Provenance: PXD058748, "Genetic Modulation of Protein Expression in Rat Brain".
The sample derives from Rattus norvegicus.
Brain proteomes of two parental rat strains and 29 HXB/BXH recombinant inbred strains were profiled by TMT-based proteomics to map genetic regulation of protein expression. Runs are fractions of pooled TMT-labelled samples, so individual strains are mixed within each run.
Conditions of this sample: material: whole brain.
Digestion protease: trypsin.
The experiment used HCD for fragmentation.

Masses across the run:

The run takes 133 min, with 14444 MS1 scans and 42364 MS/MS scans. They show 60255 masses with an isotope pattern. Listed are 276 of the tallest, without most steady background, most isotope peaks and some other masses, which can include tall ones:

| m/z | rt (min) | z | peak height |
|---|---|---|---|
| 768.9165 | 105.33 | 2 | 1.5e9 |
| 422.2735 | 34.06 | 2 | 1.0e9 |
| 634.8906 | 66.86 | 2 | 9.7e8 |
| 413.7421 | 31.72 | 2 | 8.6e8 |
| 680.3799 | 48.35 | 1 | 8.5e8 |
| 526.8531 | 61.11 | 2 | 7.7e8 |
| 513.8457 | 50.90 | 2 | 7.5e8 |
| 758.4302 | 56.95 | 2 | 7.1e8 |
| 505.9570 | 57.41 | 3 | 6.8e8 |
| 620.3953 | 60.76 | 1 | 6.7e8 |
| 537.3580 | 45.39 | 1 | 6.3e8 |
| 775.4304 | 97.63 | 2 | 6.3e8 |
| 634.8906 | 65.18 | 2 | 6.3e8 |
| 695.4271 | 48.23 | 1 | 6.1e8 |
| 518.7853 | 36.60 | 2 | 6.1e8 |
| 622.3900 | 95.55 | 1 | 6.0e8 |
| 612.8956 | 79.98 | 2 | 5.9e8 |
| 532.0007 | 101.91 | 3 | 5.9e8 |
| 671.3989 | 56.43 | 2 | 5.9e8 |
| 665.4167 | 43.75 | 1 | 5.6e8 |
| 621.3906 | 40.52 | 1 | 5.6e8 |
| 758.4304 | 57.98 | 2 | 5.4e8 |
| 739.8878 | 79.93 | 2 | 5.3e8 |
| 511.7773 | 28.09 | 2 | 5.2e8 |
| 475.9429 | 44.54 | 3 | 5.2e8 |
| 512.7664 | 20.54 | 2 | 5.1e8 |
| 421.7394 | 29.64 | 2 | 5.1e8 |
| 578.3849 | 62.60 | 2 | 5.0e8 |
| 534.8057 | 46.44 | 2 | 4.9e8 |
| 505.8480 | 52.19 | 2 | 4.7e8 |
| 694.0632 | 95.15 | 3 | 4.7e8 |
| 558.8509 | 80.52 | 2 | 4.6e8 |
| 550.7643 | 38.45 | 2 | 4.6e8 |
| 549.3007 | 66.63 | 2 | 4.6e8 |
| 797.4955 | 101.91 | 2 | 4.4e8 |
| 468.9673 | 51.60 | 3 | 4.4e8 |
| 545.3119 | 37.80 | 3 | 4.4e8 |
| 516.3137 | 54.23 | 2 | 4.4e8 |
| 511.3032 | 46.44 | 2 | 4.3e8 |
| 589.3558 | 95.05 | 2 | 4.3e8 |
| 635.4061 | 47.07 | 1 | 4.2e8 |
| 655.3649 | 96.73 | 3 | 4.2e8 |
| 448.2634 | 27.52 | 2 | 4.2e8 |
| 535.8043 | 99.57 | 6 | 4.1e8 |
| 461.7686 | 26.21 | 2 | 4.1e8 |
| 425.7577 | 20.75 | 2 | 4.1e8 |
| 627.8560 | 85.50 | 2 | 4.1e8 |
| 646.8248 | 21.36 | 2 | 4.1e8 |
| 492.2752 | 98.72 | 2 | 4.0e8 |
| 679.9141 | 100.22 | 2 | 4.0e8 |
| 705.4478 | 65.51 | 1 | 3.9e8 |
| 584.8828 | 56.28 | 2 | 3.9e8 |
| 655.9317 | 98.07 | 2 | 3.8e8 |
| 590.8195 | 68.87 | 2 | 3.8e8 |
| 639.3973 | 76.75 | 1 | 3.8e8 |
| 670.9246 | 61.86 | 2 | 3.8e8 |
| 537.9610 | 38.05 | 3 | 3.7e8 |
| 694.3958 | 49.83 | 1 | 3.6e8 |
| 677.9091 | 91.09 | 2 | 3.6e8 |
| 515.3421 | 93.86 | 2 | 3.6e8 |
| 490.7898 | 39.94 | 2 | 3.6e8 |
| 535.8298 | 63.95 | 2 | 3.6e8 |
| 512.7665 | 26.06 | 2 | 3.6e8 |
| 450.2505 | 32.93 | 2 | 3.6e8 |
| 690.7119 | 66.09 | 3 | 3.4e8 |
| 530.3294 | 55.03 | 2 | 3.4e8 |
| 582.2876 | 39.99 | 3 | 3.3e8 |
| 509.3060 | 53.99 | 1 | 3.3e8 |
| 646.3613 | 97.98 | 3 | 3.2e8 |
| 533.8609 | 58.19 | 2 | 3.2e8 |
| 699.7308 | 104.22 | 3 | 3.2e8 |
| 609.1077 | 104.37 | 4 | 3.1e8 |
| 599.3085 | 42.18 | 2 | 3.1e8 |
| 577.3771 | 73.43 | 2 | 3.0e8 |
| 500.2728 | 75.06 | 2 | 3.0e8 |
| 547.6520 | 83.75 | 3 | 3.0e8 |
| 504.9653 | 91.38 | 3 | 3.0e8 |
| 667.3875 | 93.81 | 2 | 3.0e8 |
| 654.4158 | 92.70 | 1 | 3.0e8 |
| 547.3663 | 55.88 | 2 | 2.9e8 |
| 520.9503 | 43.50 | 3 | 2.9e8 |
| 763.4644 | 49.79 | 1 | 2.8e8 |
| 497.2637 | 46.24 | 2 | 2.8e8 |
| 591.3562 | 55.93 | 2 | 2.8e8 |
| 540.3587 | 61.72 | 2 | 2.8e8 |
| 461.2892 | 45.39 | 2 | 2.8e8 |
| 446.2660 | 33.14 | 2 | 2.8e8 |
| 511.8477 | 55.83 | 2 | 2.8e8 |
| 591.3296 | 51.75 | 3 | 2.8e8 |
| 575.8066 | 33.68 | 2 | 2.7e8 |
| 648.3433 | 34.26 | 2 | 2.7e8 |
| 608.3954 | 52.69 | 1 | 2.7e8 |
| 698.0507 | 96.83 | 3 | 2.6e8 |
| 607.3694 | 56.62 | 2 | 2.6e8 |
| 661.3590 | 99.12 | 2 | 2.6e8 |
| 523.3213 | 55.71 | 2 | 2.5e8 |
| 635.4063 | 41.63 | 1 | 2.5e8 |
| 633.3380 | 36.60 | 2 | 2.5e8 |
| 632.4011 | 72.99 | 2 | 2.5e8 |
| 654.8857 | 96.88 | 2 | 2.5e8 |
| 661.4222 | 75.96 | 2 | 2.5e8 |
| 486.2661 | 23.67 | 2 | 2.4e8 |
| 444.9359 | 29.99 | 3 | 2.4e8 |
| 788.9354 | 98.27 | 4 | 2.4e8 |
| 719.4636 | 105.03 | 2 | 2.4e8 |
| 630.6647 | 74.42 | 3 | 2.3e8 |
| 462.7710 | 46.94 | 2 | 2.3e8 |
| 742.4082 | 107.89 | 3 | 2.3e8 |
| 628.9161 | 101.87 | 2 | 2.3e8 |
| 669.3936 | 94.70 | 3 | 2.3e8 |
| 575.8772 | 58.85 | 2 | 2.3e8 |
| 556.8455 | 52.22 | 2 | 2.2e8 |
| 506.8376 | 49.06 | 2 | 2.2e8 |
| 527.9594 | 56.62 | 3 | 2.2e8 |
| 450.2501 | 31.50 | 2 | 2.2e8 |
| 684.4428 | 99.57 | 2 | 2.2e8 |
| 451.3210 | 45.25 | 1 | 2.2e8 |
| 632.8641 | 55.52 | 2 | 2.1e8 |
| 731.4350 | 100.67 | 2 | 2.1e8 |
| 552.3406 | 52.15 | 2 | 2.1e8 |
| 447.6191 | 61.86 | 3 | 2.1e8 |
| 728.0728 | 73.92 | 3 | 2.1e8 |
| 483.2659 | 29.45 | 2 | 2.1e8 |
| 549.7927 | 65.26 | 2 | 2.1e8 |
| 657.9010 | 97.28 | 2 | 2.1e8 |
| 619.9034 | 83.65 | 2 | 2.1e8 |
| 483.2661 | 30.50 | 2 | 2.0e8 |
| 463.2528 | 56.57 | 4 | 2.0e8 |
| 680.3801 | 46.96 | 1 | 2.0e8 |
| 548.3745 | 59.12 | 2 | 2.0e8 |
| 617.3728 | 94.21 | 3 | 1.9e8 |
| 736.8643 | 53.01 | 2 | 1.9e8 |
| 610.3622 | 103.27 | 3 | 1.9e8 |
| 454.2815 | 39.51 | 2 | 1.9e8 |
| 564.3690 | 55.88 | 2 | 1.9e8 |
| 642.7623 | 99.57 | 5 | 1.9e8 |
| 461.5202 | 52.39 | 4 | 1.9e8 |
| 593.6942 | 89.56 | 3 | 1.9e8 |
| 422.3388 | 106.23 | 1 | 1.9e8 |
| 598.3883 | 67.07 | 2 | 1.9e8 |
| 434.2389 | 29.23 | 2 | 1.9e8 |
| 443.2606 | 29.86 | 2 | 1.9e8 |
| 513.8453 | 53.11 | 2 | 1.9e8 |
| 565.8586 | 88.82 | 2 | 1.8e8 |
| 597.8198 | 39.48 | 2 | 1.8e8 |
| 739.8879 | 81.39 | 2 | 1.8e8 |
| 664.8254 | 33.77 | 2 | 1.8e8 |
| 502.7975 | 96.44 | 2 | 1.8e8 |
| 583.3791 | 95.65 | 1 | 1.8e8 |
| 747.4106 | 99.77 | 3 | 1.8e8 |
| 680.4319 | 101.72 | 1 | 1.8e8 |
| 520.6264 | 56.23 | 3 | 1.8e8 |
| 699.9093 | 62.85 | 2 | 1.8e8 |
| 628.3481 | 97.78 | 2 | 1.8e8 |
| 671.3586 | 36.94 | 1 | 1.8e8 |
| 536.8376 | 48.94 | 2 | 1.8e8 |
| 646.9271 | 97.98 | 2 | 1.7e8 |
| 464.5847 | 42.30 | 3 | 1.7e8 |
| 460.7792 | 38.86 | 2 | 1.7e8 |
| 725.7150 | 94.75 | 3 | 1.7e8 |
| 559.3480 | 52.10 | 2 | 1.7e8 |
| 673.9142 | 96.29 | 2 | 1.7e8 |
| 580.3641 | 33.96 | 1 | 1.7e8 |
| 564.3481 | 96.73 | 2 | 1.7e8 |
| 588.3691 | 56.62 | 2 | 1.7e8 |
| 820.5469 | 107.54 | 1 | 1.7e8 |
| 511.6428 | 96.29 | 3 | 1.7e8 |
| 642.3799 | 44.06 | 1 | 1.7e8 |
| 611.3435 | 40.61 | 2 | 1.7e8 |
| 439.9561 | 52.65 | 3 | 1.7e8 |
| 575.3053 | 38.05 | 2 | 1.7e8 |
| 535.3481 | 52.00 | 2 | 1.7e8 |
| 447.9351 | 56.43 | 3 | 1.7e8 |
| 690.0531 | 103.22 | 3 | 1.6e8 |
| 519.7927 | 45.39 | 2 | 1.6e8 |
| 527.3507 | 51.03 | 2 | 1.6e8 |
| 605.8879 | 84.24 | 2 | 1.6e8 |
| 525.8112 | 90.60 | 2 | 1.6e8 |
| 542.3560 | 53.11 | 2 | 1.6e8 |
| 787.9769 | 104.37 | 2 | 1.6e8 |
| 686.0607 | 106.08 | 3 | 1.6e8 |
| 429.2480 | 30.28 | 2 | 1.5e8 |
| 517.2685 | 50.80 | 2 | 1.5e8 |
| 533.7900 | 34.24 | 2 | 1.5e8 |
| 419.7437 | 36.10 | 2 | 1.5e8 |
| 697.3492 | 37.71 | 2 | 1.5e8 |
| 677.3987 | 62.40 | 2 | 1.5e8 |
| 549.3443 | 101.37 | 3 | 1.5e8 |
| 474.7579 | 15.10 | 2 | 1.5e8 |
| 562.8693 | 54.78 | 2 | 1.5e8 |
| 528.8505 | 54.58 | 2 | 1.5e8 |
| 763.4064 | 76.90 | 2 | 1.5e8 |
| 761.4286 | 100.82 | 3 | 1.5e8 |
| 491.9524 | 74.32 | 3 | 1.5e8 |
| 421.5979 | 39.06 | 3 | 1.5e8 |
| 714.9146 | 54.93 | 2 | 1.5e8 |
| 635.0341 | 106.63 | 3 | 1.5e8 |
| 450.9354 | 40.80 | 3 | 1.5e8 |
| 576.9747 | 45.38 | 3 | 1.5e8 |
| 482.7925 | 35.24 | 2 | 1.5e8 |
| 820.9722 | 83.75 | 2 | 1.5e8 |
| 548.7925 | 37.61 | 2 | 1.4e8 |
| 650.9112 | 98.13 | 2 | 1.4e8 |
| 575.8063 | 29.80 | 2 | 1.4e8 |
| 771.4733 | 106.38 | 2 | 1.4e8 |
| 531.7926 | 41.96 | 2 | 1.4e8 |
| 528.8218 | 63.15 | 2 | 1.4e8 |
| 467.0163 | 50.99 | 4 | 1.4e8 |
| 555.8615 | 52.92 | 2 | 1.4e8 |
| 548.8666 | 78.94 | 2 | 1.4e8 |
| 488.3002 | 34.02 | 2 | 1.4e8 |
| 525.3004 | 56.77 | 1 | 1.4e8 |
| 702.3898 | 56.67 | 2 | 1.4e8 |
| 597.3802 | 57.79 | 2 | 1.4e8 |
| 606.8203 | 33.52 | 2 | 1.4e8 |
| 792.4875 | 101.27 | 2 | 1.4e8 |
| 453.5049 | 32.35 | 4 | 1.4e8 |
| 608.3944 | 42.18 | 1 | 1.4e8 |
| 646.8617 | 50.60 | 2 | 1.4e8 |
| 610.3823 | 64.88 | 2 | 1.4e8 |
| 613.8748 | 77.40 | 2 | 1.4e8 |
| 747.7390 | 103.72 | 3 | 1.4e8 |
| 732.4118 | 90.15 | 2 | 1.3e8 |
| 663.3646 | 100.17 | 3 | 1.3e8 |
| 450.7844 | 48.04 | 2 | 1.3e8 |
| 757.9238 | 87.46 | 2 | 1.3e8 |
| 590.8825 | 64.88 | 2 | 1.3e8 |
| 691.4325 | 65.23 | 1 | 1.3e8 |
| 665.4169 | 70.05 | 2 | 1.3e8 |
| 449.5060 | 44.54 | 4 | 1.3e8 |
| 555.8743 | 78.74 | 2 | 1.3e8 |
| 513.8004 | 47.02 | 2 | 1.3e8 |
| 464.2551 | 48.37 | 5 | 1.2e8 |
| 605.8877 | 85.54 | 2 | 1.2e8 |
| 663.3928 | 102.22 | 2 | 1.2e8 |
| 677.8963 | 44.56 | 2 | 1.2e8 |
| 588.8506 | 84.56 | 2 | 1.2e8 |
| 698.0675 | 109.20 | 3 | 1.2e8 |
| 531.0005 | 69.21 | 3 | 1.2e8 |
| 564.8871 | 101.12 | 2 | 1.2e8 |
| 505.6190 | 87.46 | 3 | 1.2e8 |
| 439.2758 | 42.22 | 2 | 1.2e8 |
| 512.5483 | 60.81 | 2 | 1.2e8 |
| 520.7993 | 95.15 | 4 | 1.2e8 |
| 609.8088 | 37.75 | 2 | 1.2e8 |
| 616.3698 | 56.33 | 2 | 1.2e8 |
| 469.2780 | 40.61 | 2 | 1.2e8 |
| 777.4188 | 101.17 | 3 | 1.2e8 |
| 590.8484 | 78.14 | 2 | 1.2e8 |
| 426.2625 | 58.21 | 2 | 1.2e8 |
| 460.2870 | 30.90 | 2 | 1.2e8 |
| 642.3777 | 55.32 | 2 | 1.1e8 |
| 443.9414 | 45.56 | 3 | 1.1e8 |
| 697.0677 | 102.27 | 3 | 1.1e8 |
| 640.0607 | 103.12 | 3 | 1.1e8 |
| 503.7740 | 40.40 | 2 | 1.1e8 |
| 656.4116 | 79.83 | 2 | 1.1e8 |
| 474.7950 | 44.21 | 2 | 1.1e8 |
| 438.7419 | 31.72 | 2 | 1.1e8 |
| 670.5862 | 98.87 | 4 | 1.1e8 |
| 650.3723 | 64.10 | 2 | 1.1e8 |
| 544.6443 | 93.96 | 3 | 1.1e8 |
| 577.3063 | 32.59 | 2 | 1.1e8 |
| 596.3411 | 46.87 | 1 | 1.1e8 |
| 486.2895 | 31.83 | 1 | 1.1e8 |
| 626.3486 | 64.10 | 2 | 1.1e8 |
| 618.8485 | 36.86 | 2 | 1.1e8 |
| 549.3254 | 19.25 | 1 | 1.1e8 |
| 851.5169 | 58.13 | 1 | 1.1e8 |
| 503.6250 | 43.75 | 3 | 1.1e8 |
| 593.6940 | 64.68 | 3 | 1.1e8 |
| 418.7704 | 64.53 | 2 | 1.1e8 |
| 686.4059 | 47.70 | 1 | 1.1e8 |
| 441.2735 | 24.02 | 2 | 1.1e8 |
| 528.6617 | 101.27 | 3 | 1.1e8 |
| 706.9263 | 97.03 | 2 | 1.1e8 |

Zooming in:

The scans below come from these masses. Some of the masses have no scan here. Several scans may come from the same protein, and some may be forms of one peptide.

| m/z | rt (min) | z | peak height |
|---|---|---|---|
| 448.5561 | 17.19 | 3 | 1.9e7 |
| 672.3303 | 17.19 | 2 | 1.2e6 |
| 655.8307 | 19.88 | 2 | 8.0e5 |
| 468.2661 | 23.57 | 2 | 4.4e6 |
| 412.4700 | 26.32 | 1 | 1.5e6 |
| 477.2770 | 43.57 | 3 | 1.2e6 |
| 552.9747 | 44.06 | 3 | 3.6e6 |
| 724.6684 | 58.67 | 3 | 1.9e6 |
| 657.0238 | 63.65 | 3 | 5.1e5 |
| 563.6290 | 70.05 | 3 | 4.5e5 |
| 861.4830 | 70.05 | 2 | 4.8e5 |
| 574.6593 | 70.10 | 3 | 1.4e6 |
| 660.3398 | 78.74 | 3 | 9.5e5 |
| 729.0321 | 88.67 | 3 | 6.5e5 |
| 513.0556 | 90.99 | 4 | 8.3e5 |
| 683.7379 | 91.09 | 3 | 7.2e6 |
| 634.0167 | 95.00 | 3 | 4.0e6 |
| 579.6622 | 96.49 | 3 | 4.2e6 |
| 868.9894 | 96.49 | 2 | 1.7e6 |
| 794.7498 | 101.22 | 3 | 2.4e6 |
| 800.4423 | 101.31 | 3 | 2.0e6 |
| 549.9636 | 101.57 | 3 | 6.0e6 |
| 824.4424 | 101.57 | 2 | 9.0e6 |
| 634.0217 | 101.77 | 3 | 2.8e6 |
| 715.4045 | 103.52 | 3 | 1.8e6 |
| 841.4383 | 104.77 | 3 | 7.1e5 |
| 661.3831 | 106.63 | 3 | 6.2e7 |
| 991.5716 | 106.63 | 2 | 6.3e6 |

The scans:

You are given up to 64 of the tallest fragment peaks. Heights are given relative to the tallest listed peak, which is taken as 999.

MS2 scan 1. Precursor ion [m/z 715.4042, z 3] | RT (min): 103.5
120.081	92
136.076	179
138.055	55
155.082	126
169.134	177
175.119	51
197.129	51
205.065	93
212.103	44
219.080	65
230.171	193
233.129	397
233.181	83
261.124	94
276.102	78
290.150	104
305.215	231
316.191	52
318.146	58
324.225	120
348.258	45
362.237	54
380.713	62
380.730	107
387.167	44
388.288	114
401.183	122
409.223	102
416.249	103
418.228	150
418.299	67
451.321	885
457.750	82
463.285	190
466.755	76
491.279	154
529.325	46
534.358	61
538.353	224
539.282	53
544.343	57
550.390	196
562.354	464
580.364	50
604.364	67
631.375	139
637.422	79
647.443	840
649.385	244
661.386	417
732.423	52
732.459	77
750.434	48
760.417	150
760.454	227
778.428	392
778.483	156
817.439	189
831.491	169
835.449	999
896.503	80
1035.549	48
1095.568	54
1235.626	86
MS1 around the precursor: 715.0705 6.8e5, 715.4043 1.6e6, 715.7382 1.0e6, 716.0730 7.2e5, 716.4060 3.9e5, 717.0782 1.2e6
Call: [TMTpro]-GTVSEGPYASLMPVK[TMTpro], 99%
Protein: Phosphatidylinositol 4-phosphate 5-kinase type-1 alpha (Pip5k1a, D3ZSI8)
What each peak is: 451.321: y1, 550.390: y2, 647.443: y3, 324.225: y3++, 778.483: y4, 362.237: b1, 463.285: b2, 562.354: b3, 649.385: b4, 778.428: b5, 835.449: b6, 1095.568: b8, 544.343: b3-H2O, 631.375: b4-H2O, 760.417: b5-H2O, 817.439: b6-H2O, 1235.626: b10-H2O, 534.358: a3, 750.434: a5, 155.082: GP internal, 169.134: PV-CO internal, 197.129: PV internal, 233.129: PY-CO internal, 261.124: PY internal, 318.146: GPY internal, 136.076: imm Y, 305.215: whole tag

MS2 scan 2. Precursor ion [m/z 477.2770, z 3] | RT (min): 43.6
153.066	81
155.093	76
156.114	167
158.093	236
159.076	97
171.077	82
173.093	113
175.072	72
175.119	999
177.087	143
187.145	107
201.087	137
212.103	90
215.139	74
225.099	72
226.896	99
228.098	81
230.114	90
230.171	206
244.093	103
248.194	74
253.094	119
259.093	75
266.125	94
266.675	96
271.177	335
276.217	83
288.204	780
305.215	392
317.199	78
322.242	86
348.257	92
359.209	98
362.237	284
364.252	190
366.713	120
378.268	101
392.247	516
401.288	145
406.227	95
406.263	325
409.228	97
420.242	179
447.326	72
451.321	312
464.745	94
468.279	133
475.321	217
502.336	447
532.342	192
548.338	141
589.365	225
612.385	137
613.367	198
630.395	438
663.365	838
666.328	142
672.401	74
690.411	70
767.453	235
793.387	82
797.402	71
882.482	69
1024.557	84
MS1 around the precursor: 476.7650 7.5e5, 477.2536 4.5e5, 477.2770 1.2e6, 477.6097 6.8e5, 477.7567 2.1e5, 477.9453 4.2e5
Call: [TMTpro]-TAADHQTILR, 99%
Protein: Potassium channel subfamily T member 1 (Kcnt1, Q9Z258)
What each peak is: 175.119: y1, 288.204: y2, 401.288: y3, 502.336: y4, 630.395: y5, 767.453: y6, 882.482: y7, 1024.557: y9, 406.263: b1, 548.338: b3, 663.365: b4, 464.745: b6++, 158.093: y1-NH3, 271.177: y2-NH3, 612.385: y5-H2O, 613.367: y5-NH3, 378.268: a1, 187.145: TI-CO internal, 212.103: QT-H2O internal, 215.139: TI internal, 225.099: DH-CO internal, 230.114: QT internal, 253.094: DH internal, 266.125: HQ internal, 305.215: whole tag

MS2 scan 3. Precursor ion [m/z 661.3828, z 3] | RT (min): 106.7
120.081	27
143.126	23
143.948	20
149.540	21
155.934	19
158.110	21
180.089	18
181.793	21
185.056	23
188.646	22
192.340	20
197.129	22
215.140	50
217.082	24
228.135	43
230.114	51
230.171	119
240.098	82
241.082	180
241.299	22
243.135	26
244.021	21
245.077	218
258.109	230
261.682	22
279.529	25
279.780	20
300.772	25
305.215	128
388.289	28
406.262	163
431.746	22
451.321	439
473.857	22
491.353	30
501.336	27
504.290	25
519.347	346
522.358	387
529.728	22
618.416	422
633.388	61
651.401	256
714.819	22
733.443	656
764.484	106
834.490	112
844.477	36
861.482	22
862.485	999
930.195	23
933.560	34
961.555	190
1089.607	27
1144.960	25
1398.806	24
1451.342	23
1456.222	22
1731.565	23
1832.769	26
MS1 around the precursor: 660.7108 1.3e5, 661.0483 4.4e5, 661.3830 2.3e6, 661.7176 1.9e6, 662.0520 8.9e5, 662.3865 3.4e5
Call: [TMTpro]-TLVDEVQELEAK[TMTpro], 99%
Protein: Phospholipid-transporting ATPase (Atp8a1, A6JDA0)
What each peak is: 451.321: y1, 522.358: y2, 261.682: y2++, 651.401: y3, 764.484: y4, 406.262: b1, 519.347: b2, 618.416: b3, 733.443: b4, 862.485: b5, 961.555: b6, 1089.607: b7, 633.388: y3-H2O, 501.336: b2-H2O, 844.477: b5-H2O, 491.353: a2, 834.490: a5, 933.560: a6, 215.140: EL-CO internal, 217.082: DE-CO internal, 228.135: VQ internal, 230.114: QE-CO internal, 240.098: QE-H2O internal, 243.135: EL internal, 245.077: DE internal, 258.109: QE internal, 305.215: whole tag

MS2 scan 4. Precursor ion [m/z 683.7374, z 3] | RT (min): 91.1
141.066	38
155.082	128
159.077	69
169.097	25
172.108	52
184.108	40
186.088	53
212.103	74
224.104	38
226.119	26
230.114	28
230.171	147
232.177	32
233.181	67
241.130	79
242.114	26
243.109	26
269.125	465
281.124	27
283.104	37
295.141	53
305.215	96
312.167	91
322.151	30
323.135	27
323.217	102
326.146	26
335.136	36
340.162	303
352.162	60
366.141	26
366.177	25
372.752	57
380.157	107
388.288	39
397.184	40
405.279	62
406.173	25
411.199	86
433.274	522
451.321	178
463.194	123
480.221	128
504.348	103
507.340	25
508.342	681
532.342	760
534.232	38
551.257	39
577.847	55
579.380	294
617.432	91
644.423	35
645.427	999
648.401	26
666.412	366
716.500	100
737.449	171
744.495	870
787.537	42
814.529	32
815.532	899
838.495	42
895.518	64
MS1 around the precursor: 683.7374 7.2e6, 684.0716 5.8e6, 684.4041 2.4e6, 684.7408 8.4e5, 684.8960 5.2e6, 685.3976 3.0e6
Call: [TMTpro]-QVLVAPGNAGTASAGK[TMTpro], 99%
Protein: Trifunctional purine biosynthetic protein adenosine-3 (Gart, A6JLG8)
What each peak is: 451.321: y1, 508.342: y2, 579.380: y3, 666.412: y4, 737.449: y5, 838.495: y6, 895.518: y7, 433.274: b1, 532.342: b2, 645.427: b3, 744.495: b4, 815.532: b5, 648.401: y4-H2O, 405.279: a1, 504.348: a2, 617.432: a3, 716.500: a4, 787.537: a5, 141.066: GT-H2O internal, 155.082: PG internal, 159.077: GT internal, 169.097: AP internal, 186.088: NA internal, 212.103: AGT-H2O internal, 226.119: APG internal, 230.114: AGT internal, 243.109: GNA internal, 269.125: PGN internal, 340.162: APGN internal, 397.184: PGNAG internal, 305.215: whole tag

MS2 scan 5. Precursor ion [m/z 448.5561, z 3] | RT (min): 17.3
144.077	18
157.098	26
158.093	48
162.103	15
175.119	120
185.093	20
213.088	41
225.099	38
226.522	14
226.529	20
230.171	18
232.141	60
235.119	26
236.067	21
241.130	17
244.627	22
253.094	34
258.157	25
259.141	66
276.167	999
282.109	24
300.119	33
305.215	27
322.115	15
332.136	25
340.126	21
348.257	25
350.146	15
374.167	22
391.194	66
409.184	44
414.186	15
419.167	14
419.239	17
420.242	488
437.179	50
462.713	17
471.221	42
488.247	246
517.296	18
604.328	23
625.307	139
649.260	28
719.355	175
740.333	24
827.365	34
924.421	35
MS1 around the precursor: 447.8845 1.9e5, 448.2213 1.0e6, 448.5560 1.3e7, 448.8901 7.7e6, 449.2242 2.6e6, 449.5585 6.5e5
Call: [TMTpro]-DPSDHPDTR, 99%
Protein: UMP-CMP kinase 2, mitochondrial (Cmpk2, D3ZC63)
What each peak is: 175.119: y1, 276.167: y2, 391.194: y3, 488.247: y4, 244.627: y4++, 625.307: y5, 740.333: y6, 827.365: y7, 414.186: y7++, 924.421: y8, 462.713: y8++, 420.242: b1, 517.296: b2, 604.328: b3, 719.355: b4, 158.093: y1-NH3, 258.157: y2-H2O, 259.141: y2-NH3, 374.167: y3-NH3, 471.221: y4-NH3, 157.098: PS-CO internal, 185.093: PS internal, 213.088: PD internal, 225.099: DH-CO internal, 235.119: HP internal, 253.094: DH internal, 282.109: PSD-H2O internal, 300.119: PSD internal, 322.115: SDH-H2O internal, 340.126: SDH internal, 350.146: DHP internal, 437.179: PSDH internal, 649.260: PSDHPD internal, 305.215: whole tag

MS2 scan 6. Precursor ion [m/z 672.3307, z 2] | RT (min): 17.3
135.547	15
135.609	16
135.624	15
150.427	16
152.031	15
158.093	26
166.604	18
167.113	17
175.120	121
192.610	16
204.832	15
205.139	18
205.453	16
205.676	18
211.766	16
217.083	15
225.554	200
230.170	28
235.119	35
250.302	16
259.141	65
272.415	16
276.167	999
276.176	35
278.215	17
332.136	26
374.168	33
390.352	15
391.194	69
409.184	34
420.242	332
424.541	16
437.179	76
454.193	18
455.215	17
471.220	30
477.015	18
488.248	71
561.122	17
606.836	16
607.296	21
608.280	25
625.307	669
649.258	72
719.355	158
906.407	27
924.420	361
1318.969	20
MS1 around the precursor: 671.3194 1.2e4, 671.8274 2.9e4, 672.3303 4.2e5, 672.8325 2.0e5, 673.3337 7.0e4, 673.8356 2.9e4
The same neutral mass as scan 5, in a different charge state and at about the same time. The peaks in common include scan 5's b1, b4, y1, y2, y3, y4, y5 and y8.
Call: [TMTpro]-DPSDHPDTR, 99%
Protein: UMP-CMP kinase 2, mitochondrial (Cmpk2, D3ZC63)
What each peak is: 175.120: y1, 276.167: y2, 391.194: y3, 488.248: y4, 625.307: y5, 924.420: y8, 420.242: b1, 719.355: b4, 158.093: y1-NH3, 259.141: y2-NH3, 374.168: y3-NH3, 471.220: y4-NH3, 607.296: y5-H2O, 608.280: y5-NH3, 906.407: y8-H2O, 217.083: DT internal, 235.119: HP internal, 437.179: PSDH internal, 649.258: PSDHPD internal

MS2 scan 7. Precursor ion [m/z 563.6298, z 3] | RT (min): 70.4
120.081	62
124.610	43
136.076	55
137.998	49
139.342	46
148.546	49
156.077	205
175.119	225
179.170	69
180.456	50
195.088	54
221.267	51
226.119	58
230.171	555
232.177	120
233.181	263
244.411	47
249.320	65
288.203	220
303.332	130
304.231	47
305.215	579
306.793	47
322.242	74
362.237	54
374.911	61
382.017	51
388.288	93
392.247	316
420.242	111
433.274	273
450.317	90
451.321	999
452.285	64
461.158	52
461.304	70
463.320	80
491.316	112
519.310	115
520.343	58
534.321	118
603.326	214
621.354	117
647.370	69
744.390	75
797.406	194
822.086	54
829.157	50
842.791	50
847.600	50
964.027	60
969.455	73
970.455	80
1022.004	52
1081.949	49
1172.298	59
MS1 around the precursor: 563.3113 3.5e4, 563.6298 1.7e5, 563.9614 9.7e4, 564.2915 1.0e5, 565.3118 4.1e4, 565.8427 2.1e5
Call: [TMTpro]-QTSVGDGHWELR, 99%
Protein: Diacylglycerol O-acyltransferase 1 (Dgat1, Q9ERM3)
What each peak is: 175.119: y1, 288.203: y2, 603.326: y4, 797.406: y6, 969.455: y8, 433.274: b1, 534.321: b2, 621.354: b3, 305.215: whole tag, 970.455: y8 isotope

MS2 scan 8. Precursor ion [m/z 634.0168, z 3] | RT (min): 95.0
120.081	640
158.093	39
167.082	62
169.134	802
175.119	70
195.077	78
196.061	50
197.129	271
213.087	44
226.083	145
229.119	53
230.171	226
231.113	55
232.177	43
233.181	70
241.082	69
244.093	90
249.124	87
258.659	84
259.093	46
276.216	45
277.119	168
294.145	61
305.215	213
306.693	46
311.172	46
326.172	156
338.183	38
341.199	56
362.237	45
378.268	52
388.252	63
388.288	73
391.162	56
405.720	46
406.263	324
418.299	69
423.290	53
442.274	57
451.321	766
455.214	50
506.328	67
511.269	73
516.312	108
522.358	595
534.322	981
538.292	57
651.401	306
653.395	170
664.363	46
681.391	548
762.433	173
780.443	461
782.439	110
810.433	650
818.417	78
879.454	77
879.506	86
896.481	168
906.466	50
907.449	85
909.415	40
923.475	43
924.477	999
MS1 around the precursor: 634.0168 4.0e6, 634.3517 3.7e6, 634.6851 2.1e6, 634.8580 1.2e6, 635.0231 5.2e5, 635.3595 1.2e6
Call: [TMTpro]-TQFENPVEEAK[TMTpro], 99%
Protein: Membrane-associated guanylate kinase, WW and PDZ domain-containing protein 3 (Magi3, Q9JK71)
What each peak is: 451.321: y1, 522.358: y2, 651.401: y3, 780.443: y4, 879.506: y5, 406.263: b1, 534.322: b2, 681.391: b3, 810.433: b4, 924.477: b5, 762.433: y4-H2O, 516.312: b2-H2O, 664.363: b3-NH3, 906.466: b5-H2O, 907.449: b5-NH3, 378.268: a1, 506.328: a2, 653.395: a3, 782.439: a4, 896.481: a5, 169.134: PV-CO internal, 197.129: PV internal, 226.083: EN-H2O internal, 229.119: VE internal, 241.082: EE-H2O internal, 244.093: EN internal, 249.124: FE-CO internal, 259.093: EE internal, 277.119: FE internal, 311.172: NPV internal, 326.172: PVE internal, 391.162: FEN internal, 455.214: PVEE internal, 120.081: imm F, 305.215: whole tag

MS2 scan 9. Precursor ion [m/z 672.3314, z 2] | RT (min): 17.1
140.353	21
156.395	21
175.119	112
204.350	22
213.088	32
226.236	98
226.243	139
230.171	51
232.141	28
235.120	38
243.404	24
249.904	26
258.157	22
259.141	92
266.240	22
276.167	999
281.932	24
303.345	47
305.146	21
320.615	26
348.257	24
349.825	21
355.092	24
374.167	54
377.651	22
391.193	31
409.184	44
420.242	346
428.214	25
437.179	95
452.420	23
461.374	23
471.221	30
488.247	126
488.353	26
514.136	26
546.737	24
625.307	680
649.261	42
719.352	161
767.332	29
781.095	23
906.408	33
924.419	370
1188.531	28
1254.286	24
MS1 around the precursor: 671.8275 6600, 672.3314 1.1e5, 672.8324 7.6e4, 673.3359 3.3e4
Same precursor as scan 6 and at about the same time. Recurring here: scan 6's b1, b4, y1, y2, y3, y4, y5 and y8.
Call: [TMTpro]-DPSDHPDTR, 99%
Protein: UMP-CMP kinase 2, mitochondrial (Cmpk2, D3ZC63)
What each peak is: 175.119: y1, 276.167: y2, 391.193: y3, 488.247: y4, 625.307: y5, 924.419: y8, 420.242: b1, 719.352: b4, 258.157: y2-H2O, 259.141: y2-NH3, 374.167: y3-NH3, 471.221: y4-NH3, 906.408: y8-H2O, 213.088: PD internal, 235.120: HP internal, 437.179: PSDH internal, 649.261: PSDHPD internal

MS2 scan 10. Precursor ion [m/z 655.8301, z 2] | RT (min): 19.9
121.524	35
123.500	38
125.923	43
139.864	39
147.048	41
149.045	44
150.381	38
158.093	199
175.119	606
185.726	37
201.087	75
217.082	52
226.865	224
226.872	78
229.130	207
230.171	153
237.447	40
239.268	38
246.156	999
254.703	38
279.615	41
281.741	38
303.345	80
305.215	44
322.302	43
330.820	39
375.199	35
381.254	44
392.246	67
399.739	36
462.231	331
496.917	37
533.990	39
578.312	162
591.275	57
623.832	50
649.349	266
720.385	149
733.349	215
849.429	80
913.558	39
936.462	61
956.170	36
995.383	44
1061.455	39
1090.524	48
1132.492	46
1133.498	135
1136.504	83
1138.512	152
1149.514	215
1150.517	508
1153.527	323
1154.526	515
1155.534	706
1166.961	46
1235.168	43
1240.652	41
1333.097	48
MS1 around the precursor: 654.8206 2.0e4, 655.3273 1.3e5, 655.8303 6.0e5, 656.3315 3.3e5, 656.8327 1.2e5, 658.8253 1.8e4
Call: [TMTpro]-SGEAAESEAR, 99%
Protein: Chromobox 4 (Cbx4, A0A8I6ACN6)
What each peak is: 175.119: y1, 246.156: y2, 375.199: y3, 462.231: y4, 591.275: y5, 733.349: y7, 392.246: b1, 578.312: b3, 649.349: b4, 720.385: b5, 849.429: b6, 936.462: b7, 158.093: y1-NH3, 229.130: y2-NH3, 201.087: EA internal, 217.082: ES internal, 305.215: whole tag

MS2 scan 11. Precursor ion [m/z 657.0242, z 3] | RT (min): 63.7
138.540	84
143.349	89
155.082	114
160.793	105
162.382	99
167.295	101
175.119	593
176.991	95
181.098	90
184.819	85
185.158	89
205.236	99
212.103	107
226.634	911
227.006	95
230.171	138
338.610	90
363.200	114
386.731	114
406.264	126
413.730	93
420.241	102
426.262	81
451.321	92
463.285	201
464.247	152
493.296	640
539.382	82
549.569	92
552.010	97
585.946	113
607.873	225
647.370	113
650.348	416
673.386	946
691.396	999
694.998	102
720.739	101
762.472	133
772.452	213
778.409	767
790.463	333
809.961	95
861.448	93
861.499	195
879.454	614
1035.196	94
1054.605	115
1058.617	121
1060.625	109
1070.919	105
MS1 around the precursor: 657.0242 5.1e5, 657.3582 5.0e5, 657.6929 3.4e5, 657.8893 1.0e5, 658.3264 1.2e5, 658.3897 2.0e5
Call: [TMTpro]-TSPTVATQTGASVTSTR, 99%
Protein: Family with sequence similarity 117, member B (Fam117b, F1M8D5)
What each peak is: 175.119: y1, 363.200: y3, 464.247: y4, 650.348: y6, 778.409: y8, 879.454: y9, 406.264: b1, 493.296: b2, 691.396: b4, 790.463: b5, 861.499: b6, 861.448: y9-H2O, 673.386: b4-H2O, 772.452: b5-H2O, 762.472: a5

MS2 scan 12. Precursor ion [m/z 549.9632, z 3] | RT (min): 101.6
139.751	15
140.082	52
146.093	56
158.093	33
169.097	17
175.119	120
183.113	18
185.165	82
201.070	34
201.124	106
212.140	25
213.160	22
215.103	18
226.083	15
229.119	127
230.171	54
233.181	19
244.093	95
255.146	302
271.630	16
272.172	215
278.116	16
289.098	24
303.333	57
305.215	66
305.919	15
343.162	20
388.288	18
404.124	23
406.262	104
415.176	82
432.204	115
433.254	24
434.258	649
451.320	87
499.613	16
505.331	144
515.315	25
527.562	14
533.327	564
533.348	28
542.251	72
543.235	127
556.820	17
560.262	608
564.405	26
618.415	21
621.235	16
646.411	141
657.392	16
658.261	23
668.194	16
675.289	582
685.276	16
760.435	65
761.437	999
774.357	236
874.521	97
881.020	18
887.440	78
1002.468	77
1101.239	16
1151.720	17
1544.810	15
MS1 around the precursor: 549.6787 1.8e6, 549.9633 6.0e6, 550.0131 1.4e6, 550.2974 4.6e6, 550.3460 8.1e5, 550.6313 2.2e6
Call: [TMTpro]-EVLDLVDQC[Carbamidomethyl]PR, 99%
Protein: UMP-CMP kinase 2, mitochondrial (Cmpk2, D3ZC63)
What each peak is: 175.119: y1, 272.172: y2, 432.204: y3, 560.262: y4, 675.289: y5, 774.357: y6, 887.440: y7, 1002.468: y8, 434.258: b1, 533.327: b2, 646.411: b3, 761.437: b4, 874.521: b5, 158.093: y1-NH3, 255.146: y2-NH3, 415.176: y3-NH3, 542.251: y4-H2O, 543.235: y4-NH3, 658.261: y5-NH3, 515.315: b2-H2O, 406.262: a1, 505.331: a2, 618.415: a3, 185.165: VL-CO internal, 201.124: LD-CO internal, 213.160: VL internal, 215.103: VD internal, 229.119: LD internal, 244.093: DQ internal, 289.098: QC[Carbamidomethyl] internal, 343.162: VDQ internal, 404.124: DQC[Carbamidomethyl] internal, 305.215: whole tag

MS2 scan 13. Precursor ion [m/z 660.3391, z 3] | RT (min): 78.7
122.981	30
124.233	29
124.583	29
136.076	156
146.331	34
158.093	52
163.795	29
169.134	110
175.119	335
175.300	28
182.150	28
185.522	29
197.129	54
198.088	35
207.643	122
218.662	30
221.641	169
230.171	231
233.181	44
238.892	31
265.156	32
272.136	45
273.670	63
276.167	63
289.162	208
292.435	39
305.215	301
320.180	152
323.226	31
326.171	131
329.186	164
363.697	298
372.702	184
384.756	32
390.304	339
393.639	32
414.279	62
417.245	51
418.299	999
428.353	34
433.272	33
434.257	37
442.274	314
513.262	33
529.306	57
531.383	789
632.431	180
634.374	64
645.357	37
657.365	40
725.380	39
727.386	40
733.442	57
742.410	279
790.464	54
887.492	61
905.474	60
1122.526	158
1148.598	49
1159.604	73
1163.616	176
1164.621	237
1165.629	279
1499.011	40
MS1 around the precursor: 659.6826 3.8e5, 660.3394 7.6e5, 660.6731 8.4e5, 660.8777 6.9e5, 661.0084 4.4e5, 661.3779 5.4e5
Call: [TMTpro]-HSQSLGC[Carbamidomethyl]YPVELER, 99%
Protein: Membrane-associated guanylate kinase, WW and PDZ domain-containing protein 3 (Magi3, Q9JK71)
What each peak is: 175.119: y1, 417.245: y3, 645.357: y5, 742.410: y6, 905.474: y7, 1122.526: y9, 442.274: b1, 221.641: b1++, 529.306: b2, 265.156: b2++, 657.365: b3, 329.186: b3++, 372.702: b4++, 158.093: y1-NH3, 725.380: y6-NH3, 320.180: b3-H2O++, 363.697: b4-H2O++, 414.279: a1, 326.171: PVE internal, 136.076: imm Y, 305.215: whole tag

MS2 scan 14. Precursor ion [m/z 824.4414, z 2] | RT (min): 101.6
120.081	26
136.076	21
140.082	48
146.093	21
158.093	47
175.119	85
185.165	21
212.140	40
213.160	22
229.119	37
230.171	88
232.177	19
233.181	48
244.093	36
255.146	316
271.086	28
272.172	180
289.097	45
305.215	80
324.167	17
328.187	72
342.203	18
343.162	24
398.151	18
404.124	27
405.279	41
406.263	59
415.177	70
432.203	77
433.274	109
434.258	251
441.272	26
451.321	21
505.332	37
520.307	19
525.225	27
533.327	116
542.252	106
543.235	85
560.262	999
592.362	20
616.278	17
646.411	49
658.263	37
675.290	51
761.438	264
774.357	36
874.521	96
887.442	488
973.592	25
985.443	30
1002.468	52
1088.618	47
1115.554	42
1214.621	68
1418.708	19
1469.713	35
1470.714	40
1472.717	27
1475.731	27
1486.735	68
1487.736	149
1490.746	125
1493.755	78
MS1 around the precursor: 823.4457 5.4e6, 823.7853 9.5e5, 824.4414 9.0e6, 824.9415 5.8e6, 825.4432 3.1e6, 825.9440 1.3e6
The same neutral mass as scan 12, at another charge and at about the same time. Recurring here: scan 12's y1, y2, y3, y4, y5, y6, y7 and y8.
Call: [TMTpro]-EVLDLVDQC[Carbamidomethyl]PR, 99%
Protein: UMP-CMP kinase 2, mitochondrial (Cmpk2, D3ZC63)
What each peak is: 175.119: y1, 272.172: y2, 432.203: y3, 560.262: y4, 675.290: y5, 774.357: y6, 887.442: y7, 1002.468: y8, 1115.554: y9, 1214.621: y10, 434.258: b1, 533.327: b2, 646.411: b3, 761.438: b4, 874.521: b5, 973.592: b6, 1088.618: b7, 158.093: y1-NH3, 255.146: y2-NH3, 415.177: y3-NH3, 542.252: y4-H2O, 543.235: y4-NH3, 658.263: y5-NH3, 985.443: y8-NH3, 406.263: a1, 505.332: a2, 185.165: VL-CO internal, 213.160: VL internal, 229.119: LD internal, 244.093: DQ internal, 289.097: QC[Carbamidomethyl] internal, 328.187: VLD internal, 342.203: LDL internal, 343.162: VDQ internal, 404.124: DQC[Carbamidomethyl] internal, 441.272: VLDL internal, 305.215: whole tag

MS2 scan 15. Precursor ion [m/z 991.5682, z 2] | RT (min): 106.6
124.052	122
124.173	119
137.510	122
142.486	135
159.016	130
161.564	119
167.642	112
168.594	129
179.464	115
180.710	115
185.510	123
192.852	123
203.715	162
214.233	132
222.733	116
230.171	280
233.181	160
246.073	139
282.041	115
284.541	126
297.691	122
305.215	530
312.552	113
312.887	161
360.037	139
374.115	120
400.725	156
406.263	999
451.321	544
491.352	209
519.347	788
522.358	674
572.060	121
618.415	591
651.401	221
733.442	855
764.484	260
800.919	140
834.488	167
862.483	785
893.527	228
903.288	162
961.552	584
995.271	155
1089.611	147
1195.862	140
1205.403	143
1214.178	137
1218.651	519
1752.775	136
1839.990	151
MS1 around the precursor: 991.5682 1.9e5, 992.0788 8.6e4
The same neutral mass as scan 3, at another charge and at about the same time. The peaks in common include scan 3's b4, b5, b6, b7, y1, y2, y3 and y4.
Call: [TMTpro]-TLVDEVQELEAK[TMTpro], 99%
Protein: Phospholipid-transporting ATPase (Atp8a1, A6JDA0)
What each peak is: 451.321: y1, 522.358: y2, 651.401: y3, 764.484: y4, 893.527: y5, 406.263: b1, 519.347: b2, 618.415: b3, 733.442: b4, 862.483: b5, 961.552: b6, 1089.611: b7, 1218.651: b8, 491.352: a2, 834.488: a5, 305.215: whole tag

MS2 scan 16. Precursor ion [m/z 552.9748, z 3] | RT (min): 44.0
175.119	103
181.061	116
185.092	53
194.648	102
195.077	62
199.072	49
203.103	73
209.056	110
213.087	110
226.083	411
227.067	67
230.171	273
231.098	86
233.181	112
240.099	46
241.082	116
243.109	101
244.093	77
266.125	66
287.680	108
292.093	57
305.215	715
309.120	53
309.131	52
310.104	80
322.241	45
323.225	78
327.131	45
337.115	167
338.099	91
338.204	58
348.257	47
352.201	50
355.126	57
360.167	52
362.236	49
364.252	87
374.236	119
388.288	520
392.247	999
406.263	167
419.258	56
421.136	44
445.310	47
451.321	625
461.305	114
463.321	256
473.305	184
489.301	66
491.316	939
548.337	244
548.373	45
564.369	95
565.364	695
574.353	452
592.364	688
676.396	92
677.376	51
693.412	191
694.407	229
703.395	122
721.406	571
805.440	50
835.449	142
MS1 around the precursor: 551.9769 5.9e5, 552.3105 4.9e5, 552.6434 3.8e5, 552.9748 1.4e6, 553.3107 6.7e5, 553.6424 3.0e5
Call: [TMTpro]-SVTENQENK[TMTpro], 99%
Protein: Mediator of RNA polymerase II transcription subunit 17 (Med17, D4ABU0)
What each peak is: 451.321: y1, 565.364: y2, 694.407: y3, 392.247: b1, 491.316: b2, 592.364: b3, 721.406: b4, 835.449: b5, 548.337: y2-NH3, 676.396: y3-H2O, 677.376: y3-NH3, 805.440: y4-NH3, 473.305: b2-H2O, 574.353: b3-H2O, 703.395: b4-H2O, 364.252: a1, 463.321: a2, 564.369: a3, 693.412: a4, 203.103: TE-CO internal, 213.087: TE-H2O internal, 226.083: EN-H2O internal, 231.098: TE internal, 243.109: NQ internal, 244.093: EN internal, 305.215: whole tag

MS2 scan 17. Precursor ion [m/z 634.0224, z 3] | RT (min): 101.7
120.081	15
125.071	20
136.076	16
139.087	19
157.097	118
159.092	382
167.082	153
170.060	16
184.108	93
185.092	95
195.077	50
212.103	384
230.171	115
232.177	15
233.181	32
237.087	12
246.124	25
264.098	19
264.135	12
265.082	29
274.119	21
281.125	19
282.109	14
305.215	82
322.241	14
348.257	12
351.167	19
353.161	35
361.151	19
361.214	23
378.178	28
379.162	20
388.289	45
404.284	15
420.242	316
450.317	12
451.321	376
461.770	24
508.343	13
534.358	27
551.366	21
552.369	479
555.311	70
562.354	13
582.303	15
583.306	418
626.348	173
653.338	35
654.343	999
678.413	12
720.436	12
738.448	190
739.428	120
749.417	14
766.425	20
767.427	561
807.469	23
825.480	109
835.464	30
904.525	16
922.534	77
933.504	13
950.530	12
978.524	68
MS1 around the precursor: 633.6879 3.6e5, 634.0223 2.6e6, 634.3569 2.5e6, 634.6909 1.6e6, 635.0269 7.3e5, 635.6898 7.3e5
Call: [TMTpro]-DYALPNPSWTK[TMTpro], 99%
Protein: Acyl-coenzyme A thioesterase THEM4 (Them4, Q566R0)
What each peak is: 451.321: y1, 552.369: y2, 738.448: y3, 825.480: y4, 922.534: y5, 461.770: y5++, 420.242: b1, 583.306: b2, 654.343: b3, 767.427: b4, 978.524: b6, 534.358: y2-H2O, 720.436: y3-H2O, 361.214: y3-NH3++, 807.469: y4-H2O, 904.525: y5-H2O, 749.417: b4-H2O, 555.311: a2, 626.348: a3, 739.428: a4, 950.530: precursor++, 157.097: PS-CO internal, 167.082: PS-H2O internal, 184.108: PN-CO internal, 185.092: PS internal, 212.103: PN internal, 246.124: SW-CO internal, 274.119: SW internal, 136.076: imm Y, 159.092: imm W, 305.215: whole tag

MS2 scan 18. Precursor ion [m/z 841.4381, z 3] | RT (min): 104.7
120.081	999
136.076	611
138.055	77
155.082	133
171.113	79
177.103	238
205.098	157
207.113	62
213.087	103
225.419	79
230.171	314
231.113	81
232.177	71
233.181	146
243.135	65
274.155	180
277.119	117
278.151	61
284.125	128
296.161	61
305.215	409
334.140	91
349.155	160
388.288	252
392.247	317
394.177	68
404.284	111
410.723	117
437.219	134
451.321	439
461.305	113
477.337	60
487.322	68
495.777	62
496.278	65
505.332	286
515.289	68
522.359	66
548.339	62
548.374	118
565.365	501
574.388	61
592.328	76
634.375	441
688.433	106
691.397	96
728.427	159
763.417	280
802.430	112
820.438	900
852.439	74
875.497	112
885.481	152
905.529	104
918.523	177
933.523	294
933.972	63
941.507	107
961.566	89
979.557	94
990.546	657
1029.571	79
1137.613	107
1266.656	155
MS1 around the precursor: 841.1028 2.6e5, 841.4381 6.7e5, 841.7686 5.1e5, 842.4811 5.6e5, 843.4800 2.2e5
Call: [TMTpro]-SLEEGLGFEYAM[Oxidation]FYNK[TMTpro], 90%
Protein: Acyl-coenzyme A thioesterase THEM4 (Them4, Q566R0)
What each peak is: 451.321: y1, 565.365: y2, 728.427: y3, 875.497: y4, 392.247: b1, 505.332: b2, 634.375: b3, 763.417: b4, 820.438: b5, 933.523: b6, 990.546: b7, 1137.613: b8, 1266.656: b9, 548.339: y2-NH3, 1029.571: y6-CH4SO, 487.322: b2-H2O, 802.430: b5-H2O, 477.337: a2, 905.529: a6, 171.113: GL internal, 177.103: GF-CO internal, 205.098: GF internal, 243.135: LE internal, 277.119: FE internal, 334.140: GFE internal, 120.081: imm F, 136.076: imm Y, 305.215: whole tag

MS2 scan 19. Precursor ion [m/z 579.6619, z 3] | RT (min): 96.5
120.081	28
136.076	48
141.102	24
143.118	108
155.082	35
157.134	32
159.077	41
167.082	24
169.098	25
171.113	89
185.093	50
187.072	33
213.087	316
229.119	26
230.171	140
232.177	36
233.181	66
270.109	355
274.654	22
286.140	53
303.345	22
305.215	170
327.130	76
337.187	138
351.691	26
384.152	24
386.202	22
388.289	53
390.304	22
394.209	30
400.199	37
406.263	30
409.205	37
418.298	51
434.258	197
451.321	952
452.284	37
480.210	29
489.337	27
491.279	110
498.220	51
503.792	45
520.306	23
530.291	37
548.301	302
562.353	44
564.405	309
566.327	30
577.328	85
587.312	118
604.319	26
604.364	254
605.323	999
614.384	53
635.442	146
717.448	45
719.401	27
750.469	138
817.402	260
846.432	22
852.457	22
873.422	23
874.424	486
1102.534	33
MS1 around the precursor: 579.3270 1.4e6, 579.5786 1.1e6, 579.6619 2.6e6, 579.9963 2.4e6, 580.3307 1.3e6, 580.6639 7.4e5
Call: [TMTpro]-EGGGPDGLDALK[TMTpro], 99%
Protein: PiggyBac transposable element derived 5 (Pgbd5, D3ZSZ4)
What each peak is: 451.321: y1, 564.405: y2, 635.442: y3, 750.469: y4, 434.258: b1, 491.279: b2, 548.301: b3, 605.323: b4, 817.402: b6, 874.424: b7, 1102.534: b9, 530.291: b3-H2O, 587.312: b4-H2O, 406.263: a1, 520.306: a3, 577.328: a4, 846.432: a7, 143.118: GL-CO internal, 155.082: GP internal, 159.077: DA-CO internal, 171.113: GL internal, 185.093: PD-CO internal, 187.072: DA internal, 213.087: PD internal, 229.119: LD internal, 270.109: GPD internal, 286.140: DGL internal, 327.130: GGPD internal, 498.220: PDGLD internal, 305.215: whole tag

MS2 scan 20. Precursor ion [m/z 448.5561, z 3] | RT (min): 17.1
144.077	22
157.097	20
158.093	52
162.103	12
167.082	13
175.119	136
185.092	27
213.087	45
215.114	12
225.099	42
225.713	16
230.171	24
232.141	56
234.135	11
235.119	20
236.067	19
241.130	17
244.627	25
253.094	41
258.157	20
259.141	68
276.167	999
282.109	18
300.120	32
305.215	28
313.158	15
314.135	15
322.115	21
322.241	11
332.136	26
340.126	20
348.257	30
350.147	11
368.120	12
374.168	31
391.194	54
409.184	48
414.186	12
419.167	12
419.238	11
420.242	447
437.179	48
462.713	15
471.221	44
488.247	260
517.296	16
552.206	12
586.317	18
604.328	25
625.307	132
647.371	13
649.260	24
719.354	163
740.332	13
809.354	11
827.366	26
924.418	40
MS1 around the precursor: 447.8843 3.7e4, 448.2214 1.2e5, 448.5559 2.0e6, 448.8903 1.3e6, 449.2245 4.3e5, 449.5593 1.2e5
The same precursor as scan 5 and at about the same time. The peaks in common include that scan's y4, y4++, y5, y6, y7, y7++, y8 and y8++.
Call: [TMTpro]-DPSDHPDTR, 99%
Protein: UMP-CMP kinase 2, mitochondrial (Cmpk2, D3ZC63)
What each peak is: 175.119: y1, 276.167: y2, 391.194: y3, 488.247: y4, 244.627: y4++, 625.307: y5, 313.158: y5++, 740.332: y6, 827.366: y7, 414.186: y7++, 924.418: y8, 462.713: y8++, 420.242: b1, 517.296: b2, 604.328: b3, 719.354: b4, 158.093: y1-NH3, 258.157: y2-H2O, 259.141: y2-NH3, 374.168: y3-NH3, 471.221: y4-NH3, 809.354: y7-H2O, 586.317: b3-H2O, 157.097: PS-CO internal, 167.082: PS-H2O internal, 185.092: PS internal, 213.087: PD internal, 225.099: DH-CO internal, 235.119: HP internal, 253.094: DH internal, 282.109: PSD-H2O internal, 300.120: PSD internal, 314.135: PDT internal, 322.115: SDH-H2O internal, 340.126: SDH internal, 350.147: DHP internal, 437.179: PSDH internal, 649.260: PSDHPD internal, 305.215: whole tag

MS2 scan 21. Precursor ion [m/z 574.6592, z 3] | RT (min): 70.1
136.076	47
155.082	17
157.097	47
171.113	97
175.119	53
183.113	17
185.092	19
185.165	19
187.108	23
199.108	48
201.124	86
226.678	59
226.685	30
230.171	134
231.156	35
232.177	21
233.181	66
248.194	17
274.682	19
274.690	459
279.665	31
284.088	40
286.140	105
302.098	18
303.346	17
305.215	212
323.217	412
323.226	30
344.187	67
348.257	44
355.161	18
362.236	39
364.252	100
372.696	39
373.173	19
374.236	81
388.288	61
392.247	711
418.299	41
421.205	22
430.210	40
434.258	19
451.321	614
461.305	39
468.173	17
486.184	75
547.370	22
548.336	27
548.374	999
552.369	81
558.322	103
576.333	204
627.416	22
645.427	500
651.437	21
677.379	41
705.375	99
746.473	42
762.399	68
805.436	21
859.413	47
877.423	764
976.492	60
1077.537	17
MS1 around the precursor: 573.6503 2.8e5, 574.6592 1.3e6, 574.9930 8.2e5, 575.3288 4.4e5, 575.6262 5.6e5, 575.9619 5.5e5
Call: [TMTpro]-SPSEGDVTPPK[TMTpro], 99%
Protein: CRACD like (Cracdl, A0A8I6AQQ3)
What each peak is: 451.321: y1, 548.374: y2, 274.690: y2++, 645.427: y3, 323.217: y3++, 746.473: y4, 392.247: b1, 576.333: b3, 705.375: b4, 762.399: b5, 877.423: b6, 976.492: b7, 1077.537: b8, 627.416: y3-H2O, 558.322: b3-H2O, 859.413: b6-H2O, 364.252: a1, 461.305: a2, 548.336: a3, 677.379: a4, 157.097: PS-CO internal, 171.113: TP-CO internal, 183.113: VT-H2O internal, 185.092: PS internal, 199.108: TP internal, 201.124: VT internal, 284.088: EGD-H2O internal, 302.098: EGD internal, 373.173: GDVT internal, 486.184: PSEGD internal, 305.215: whole tag

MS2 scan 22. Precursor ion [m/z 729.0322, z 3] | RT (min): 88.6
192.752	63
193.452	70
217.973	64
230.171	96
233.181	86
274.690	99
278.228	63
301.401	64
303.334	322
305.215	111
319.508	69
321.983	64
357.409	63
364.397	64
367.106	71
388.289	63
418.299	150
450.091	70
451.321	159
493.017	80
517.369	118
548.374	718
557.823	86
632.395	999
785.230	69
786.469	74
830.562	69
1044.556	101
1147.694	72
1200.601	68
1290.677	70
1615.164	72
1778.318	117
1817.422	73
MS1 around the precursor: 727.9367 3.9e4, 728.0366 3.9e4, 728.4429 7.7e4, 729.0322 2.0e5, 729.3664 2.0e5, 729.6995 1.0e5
Call: [TMTpro]-LVDPGEEC[Carbamidomethyl]DC[Carbamidomethyl]GTPK[TMTpro], 99%
Protein: ADAM metallopeptidase domain 9 (Adam9, A0ABK0LPS1)
What each peak is: 451.321: y1, 548.374: y2, 274.690: y2++, 418.299: b1, 517.369: b2, 632.395: b3, 786.469: b5, 1044.556: b7, 305.215: whole tag

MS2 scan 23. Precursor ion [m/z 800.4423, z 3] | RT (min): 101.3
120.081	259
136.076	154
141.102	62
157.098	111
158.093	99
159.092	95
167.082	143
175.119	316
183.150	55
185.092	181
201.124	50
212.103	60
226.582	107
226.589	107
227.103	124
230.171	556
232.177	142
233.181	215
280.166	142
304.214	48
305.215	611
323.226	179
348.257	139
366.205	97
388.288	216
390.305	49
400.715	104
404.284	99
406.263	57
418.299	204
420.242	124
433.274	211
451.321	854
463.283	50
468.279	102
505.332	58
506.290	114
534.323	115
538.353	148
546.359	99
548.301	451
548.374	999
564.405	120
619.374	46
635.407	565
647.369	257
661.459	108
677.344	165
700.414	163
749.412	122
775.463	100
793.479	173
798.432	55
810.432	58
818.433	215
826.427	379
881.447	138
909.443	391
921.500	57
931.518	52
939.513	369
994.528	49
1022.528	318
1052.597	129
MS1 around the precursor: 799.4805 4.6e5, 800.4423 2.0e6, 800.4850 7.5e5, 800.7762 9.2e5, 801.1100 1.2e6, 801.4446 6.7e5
Call: [TMTpro]-GTANTC[Carbamidomethyl]IPSISSIGTPSK[TMTpro], 99%
Protein: Netrin G1 (Ntng1, A0ABK0M1D2)
What each peak is: 451.321: y1, 538.353: y2, 635.407: y3, 793.479: y5, 463.283: b2, 534.323: b3, 749.412: b5, 909.443: b6, 1022.528: b7, 775.463: y5-H2O, 881.447: a6, 994.528: a7, 305.215: whole tag

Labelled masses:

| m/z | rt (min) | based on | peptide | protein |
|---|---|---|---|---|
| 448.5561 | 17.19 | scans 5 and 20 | [TMTpro]-DPSDHPDTR | Cmpk2 |
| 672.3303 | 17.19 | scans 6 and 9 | [TMTpro]-DPSDHPDTR | Cmpk2 |
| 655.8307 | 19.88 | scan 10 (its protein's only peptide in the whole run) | [TMTpro]-SGEAAESEAR | Cbx4 (rests on one peptide) |
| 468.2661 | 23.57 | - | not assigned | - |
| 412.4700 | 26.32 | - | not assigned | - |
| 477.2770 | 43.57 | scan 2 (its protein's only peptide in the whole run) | [TMTpro]-TAADHQTILR | Kcnt1 (rests on one peptide) |
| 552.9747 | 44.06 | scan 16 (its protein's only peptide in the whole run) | [TMTpro]-SVTENQENK[TMTpro] | Med17 (rests on one peptide) |
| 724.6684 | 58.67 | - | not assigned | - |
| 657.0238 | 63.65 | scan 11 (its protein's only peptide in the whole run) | [TMTpro]-TSPTVATQTGASVTSTR | Fam117b (rests on one peptide) |
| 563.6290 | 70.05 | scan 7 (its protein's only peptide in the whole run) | [TMTpro]-QTSVGDGHWELR | Dgat1 (rests on one peptide) |
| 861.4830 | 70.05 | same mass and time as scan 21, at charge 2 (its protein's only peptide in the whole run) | [TMTpro]-SPSEGDVTPPK[TMTpro] | Cracdl (rests on one peptide) |
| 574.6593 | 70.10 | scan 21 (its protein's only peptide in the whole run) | [TMTpro]-SPSEGDVTPPK[TMTpro] | Cracdl (rests on one peptide) |
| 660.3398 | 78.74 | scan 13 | [TMTpro]-HSQSLGC[Carbamidomethyl]YPVELER | Magi3 |
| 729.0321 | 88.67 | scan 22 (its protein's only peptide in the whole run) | [TMTpro]-LVDPGEEC[Carbamidomethyl]DC[Carbamidomethyl]GTPK[TMTpro] | Adam9 (rests on one peptide) |
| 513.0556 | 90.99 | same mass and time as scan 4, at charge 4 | [TMTpro]-QVLVAPGNAGTASAGK[TMTpro] | Gart |
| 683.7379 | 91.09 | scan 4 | [TMTpro]-QVLVAPGNAGTASAGK[TMTpro] | Gart |
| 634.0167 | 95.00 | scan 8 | [TMTpro]-TQFENPVEEAK[TMTpro] | Magi3 |
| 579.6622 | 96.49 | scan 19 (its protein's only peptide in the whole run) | [TMTpro]-EGGGPDGLDALK[TMTpro] | Pgbd5 (rests on one peptide) |
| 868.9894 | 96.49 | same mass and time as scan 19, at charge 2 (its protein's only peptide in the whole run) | [TMTpro]-EGGGPDGLDALK[TMTpro] | Pgbd5 (rests on one peptide) |
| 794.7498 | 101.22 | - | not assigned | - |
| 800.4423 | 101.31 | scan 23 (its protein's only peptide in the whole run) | [TMTpro]-GTANTC[Carbamidomethyl]IPSISSIGTPSK[TMTpro] | Ntng1 (rests on one peptide) |
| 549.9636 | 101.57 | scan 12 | [TMTpro]-EVLDLVDQC[Carbamidomethyl]PR | Cmpk2 |
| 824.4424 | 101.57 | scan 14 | [TMTpro]-EVLDLVDQC[Carbamidomethyl]PR | Cmpk2 |
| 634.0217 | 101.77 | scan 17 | [TMTpro]-DYALPNPSWTK[TMTpro] | Them4 |
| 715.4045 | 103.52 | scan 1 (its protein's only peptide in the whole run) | [TMTpro]-GTVSEGPYASLMPVK[TMTpro] | Pip5k1a (rests on one peptide) |
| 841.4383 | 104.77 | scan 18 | [TMTpro]-SLEEGLGFEYAM[Oxidation]FYNK[TMTpro] | Them4 |
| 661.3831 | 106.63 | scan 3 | [TMTpro]-TLVDEVQELEAK[TMTpro] | Atp8a1 |
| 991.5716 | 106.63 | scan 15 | [TMTpro]-TLVDEVQELEAK[TMTpro] | Atp8a1 |

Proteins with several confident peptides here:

- Scans 5, 6, 9, 12, 14 and 20: 2 peptides of UMP-CMP kinase 2, mitochondrial (Cmpk2, D3ZC63). These scans cover residues 135-143 and 235-245 of its 447 residues.
- Scans 8 and 13: 2 peptides of Membrane-associated guanylate kinase, WW and PDZ domain-containing protein 3 (Magi3, Q9JK71). These scans cover residues 368-378 and 1014-1027 of its 1470 residues.
- Scans 17 and 18: 2 peptides of Acyl-coenzyme A thioesterase THEM4 (Them4, Q566R0). These scans cover residues 36-46 and 105-120 of its 230 residues.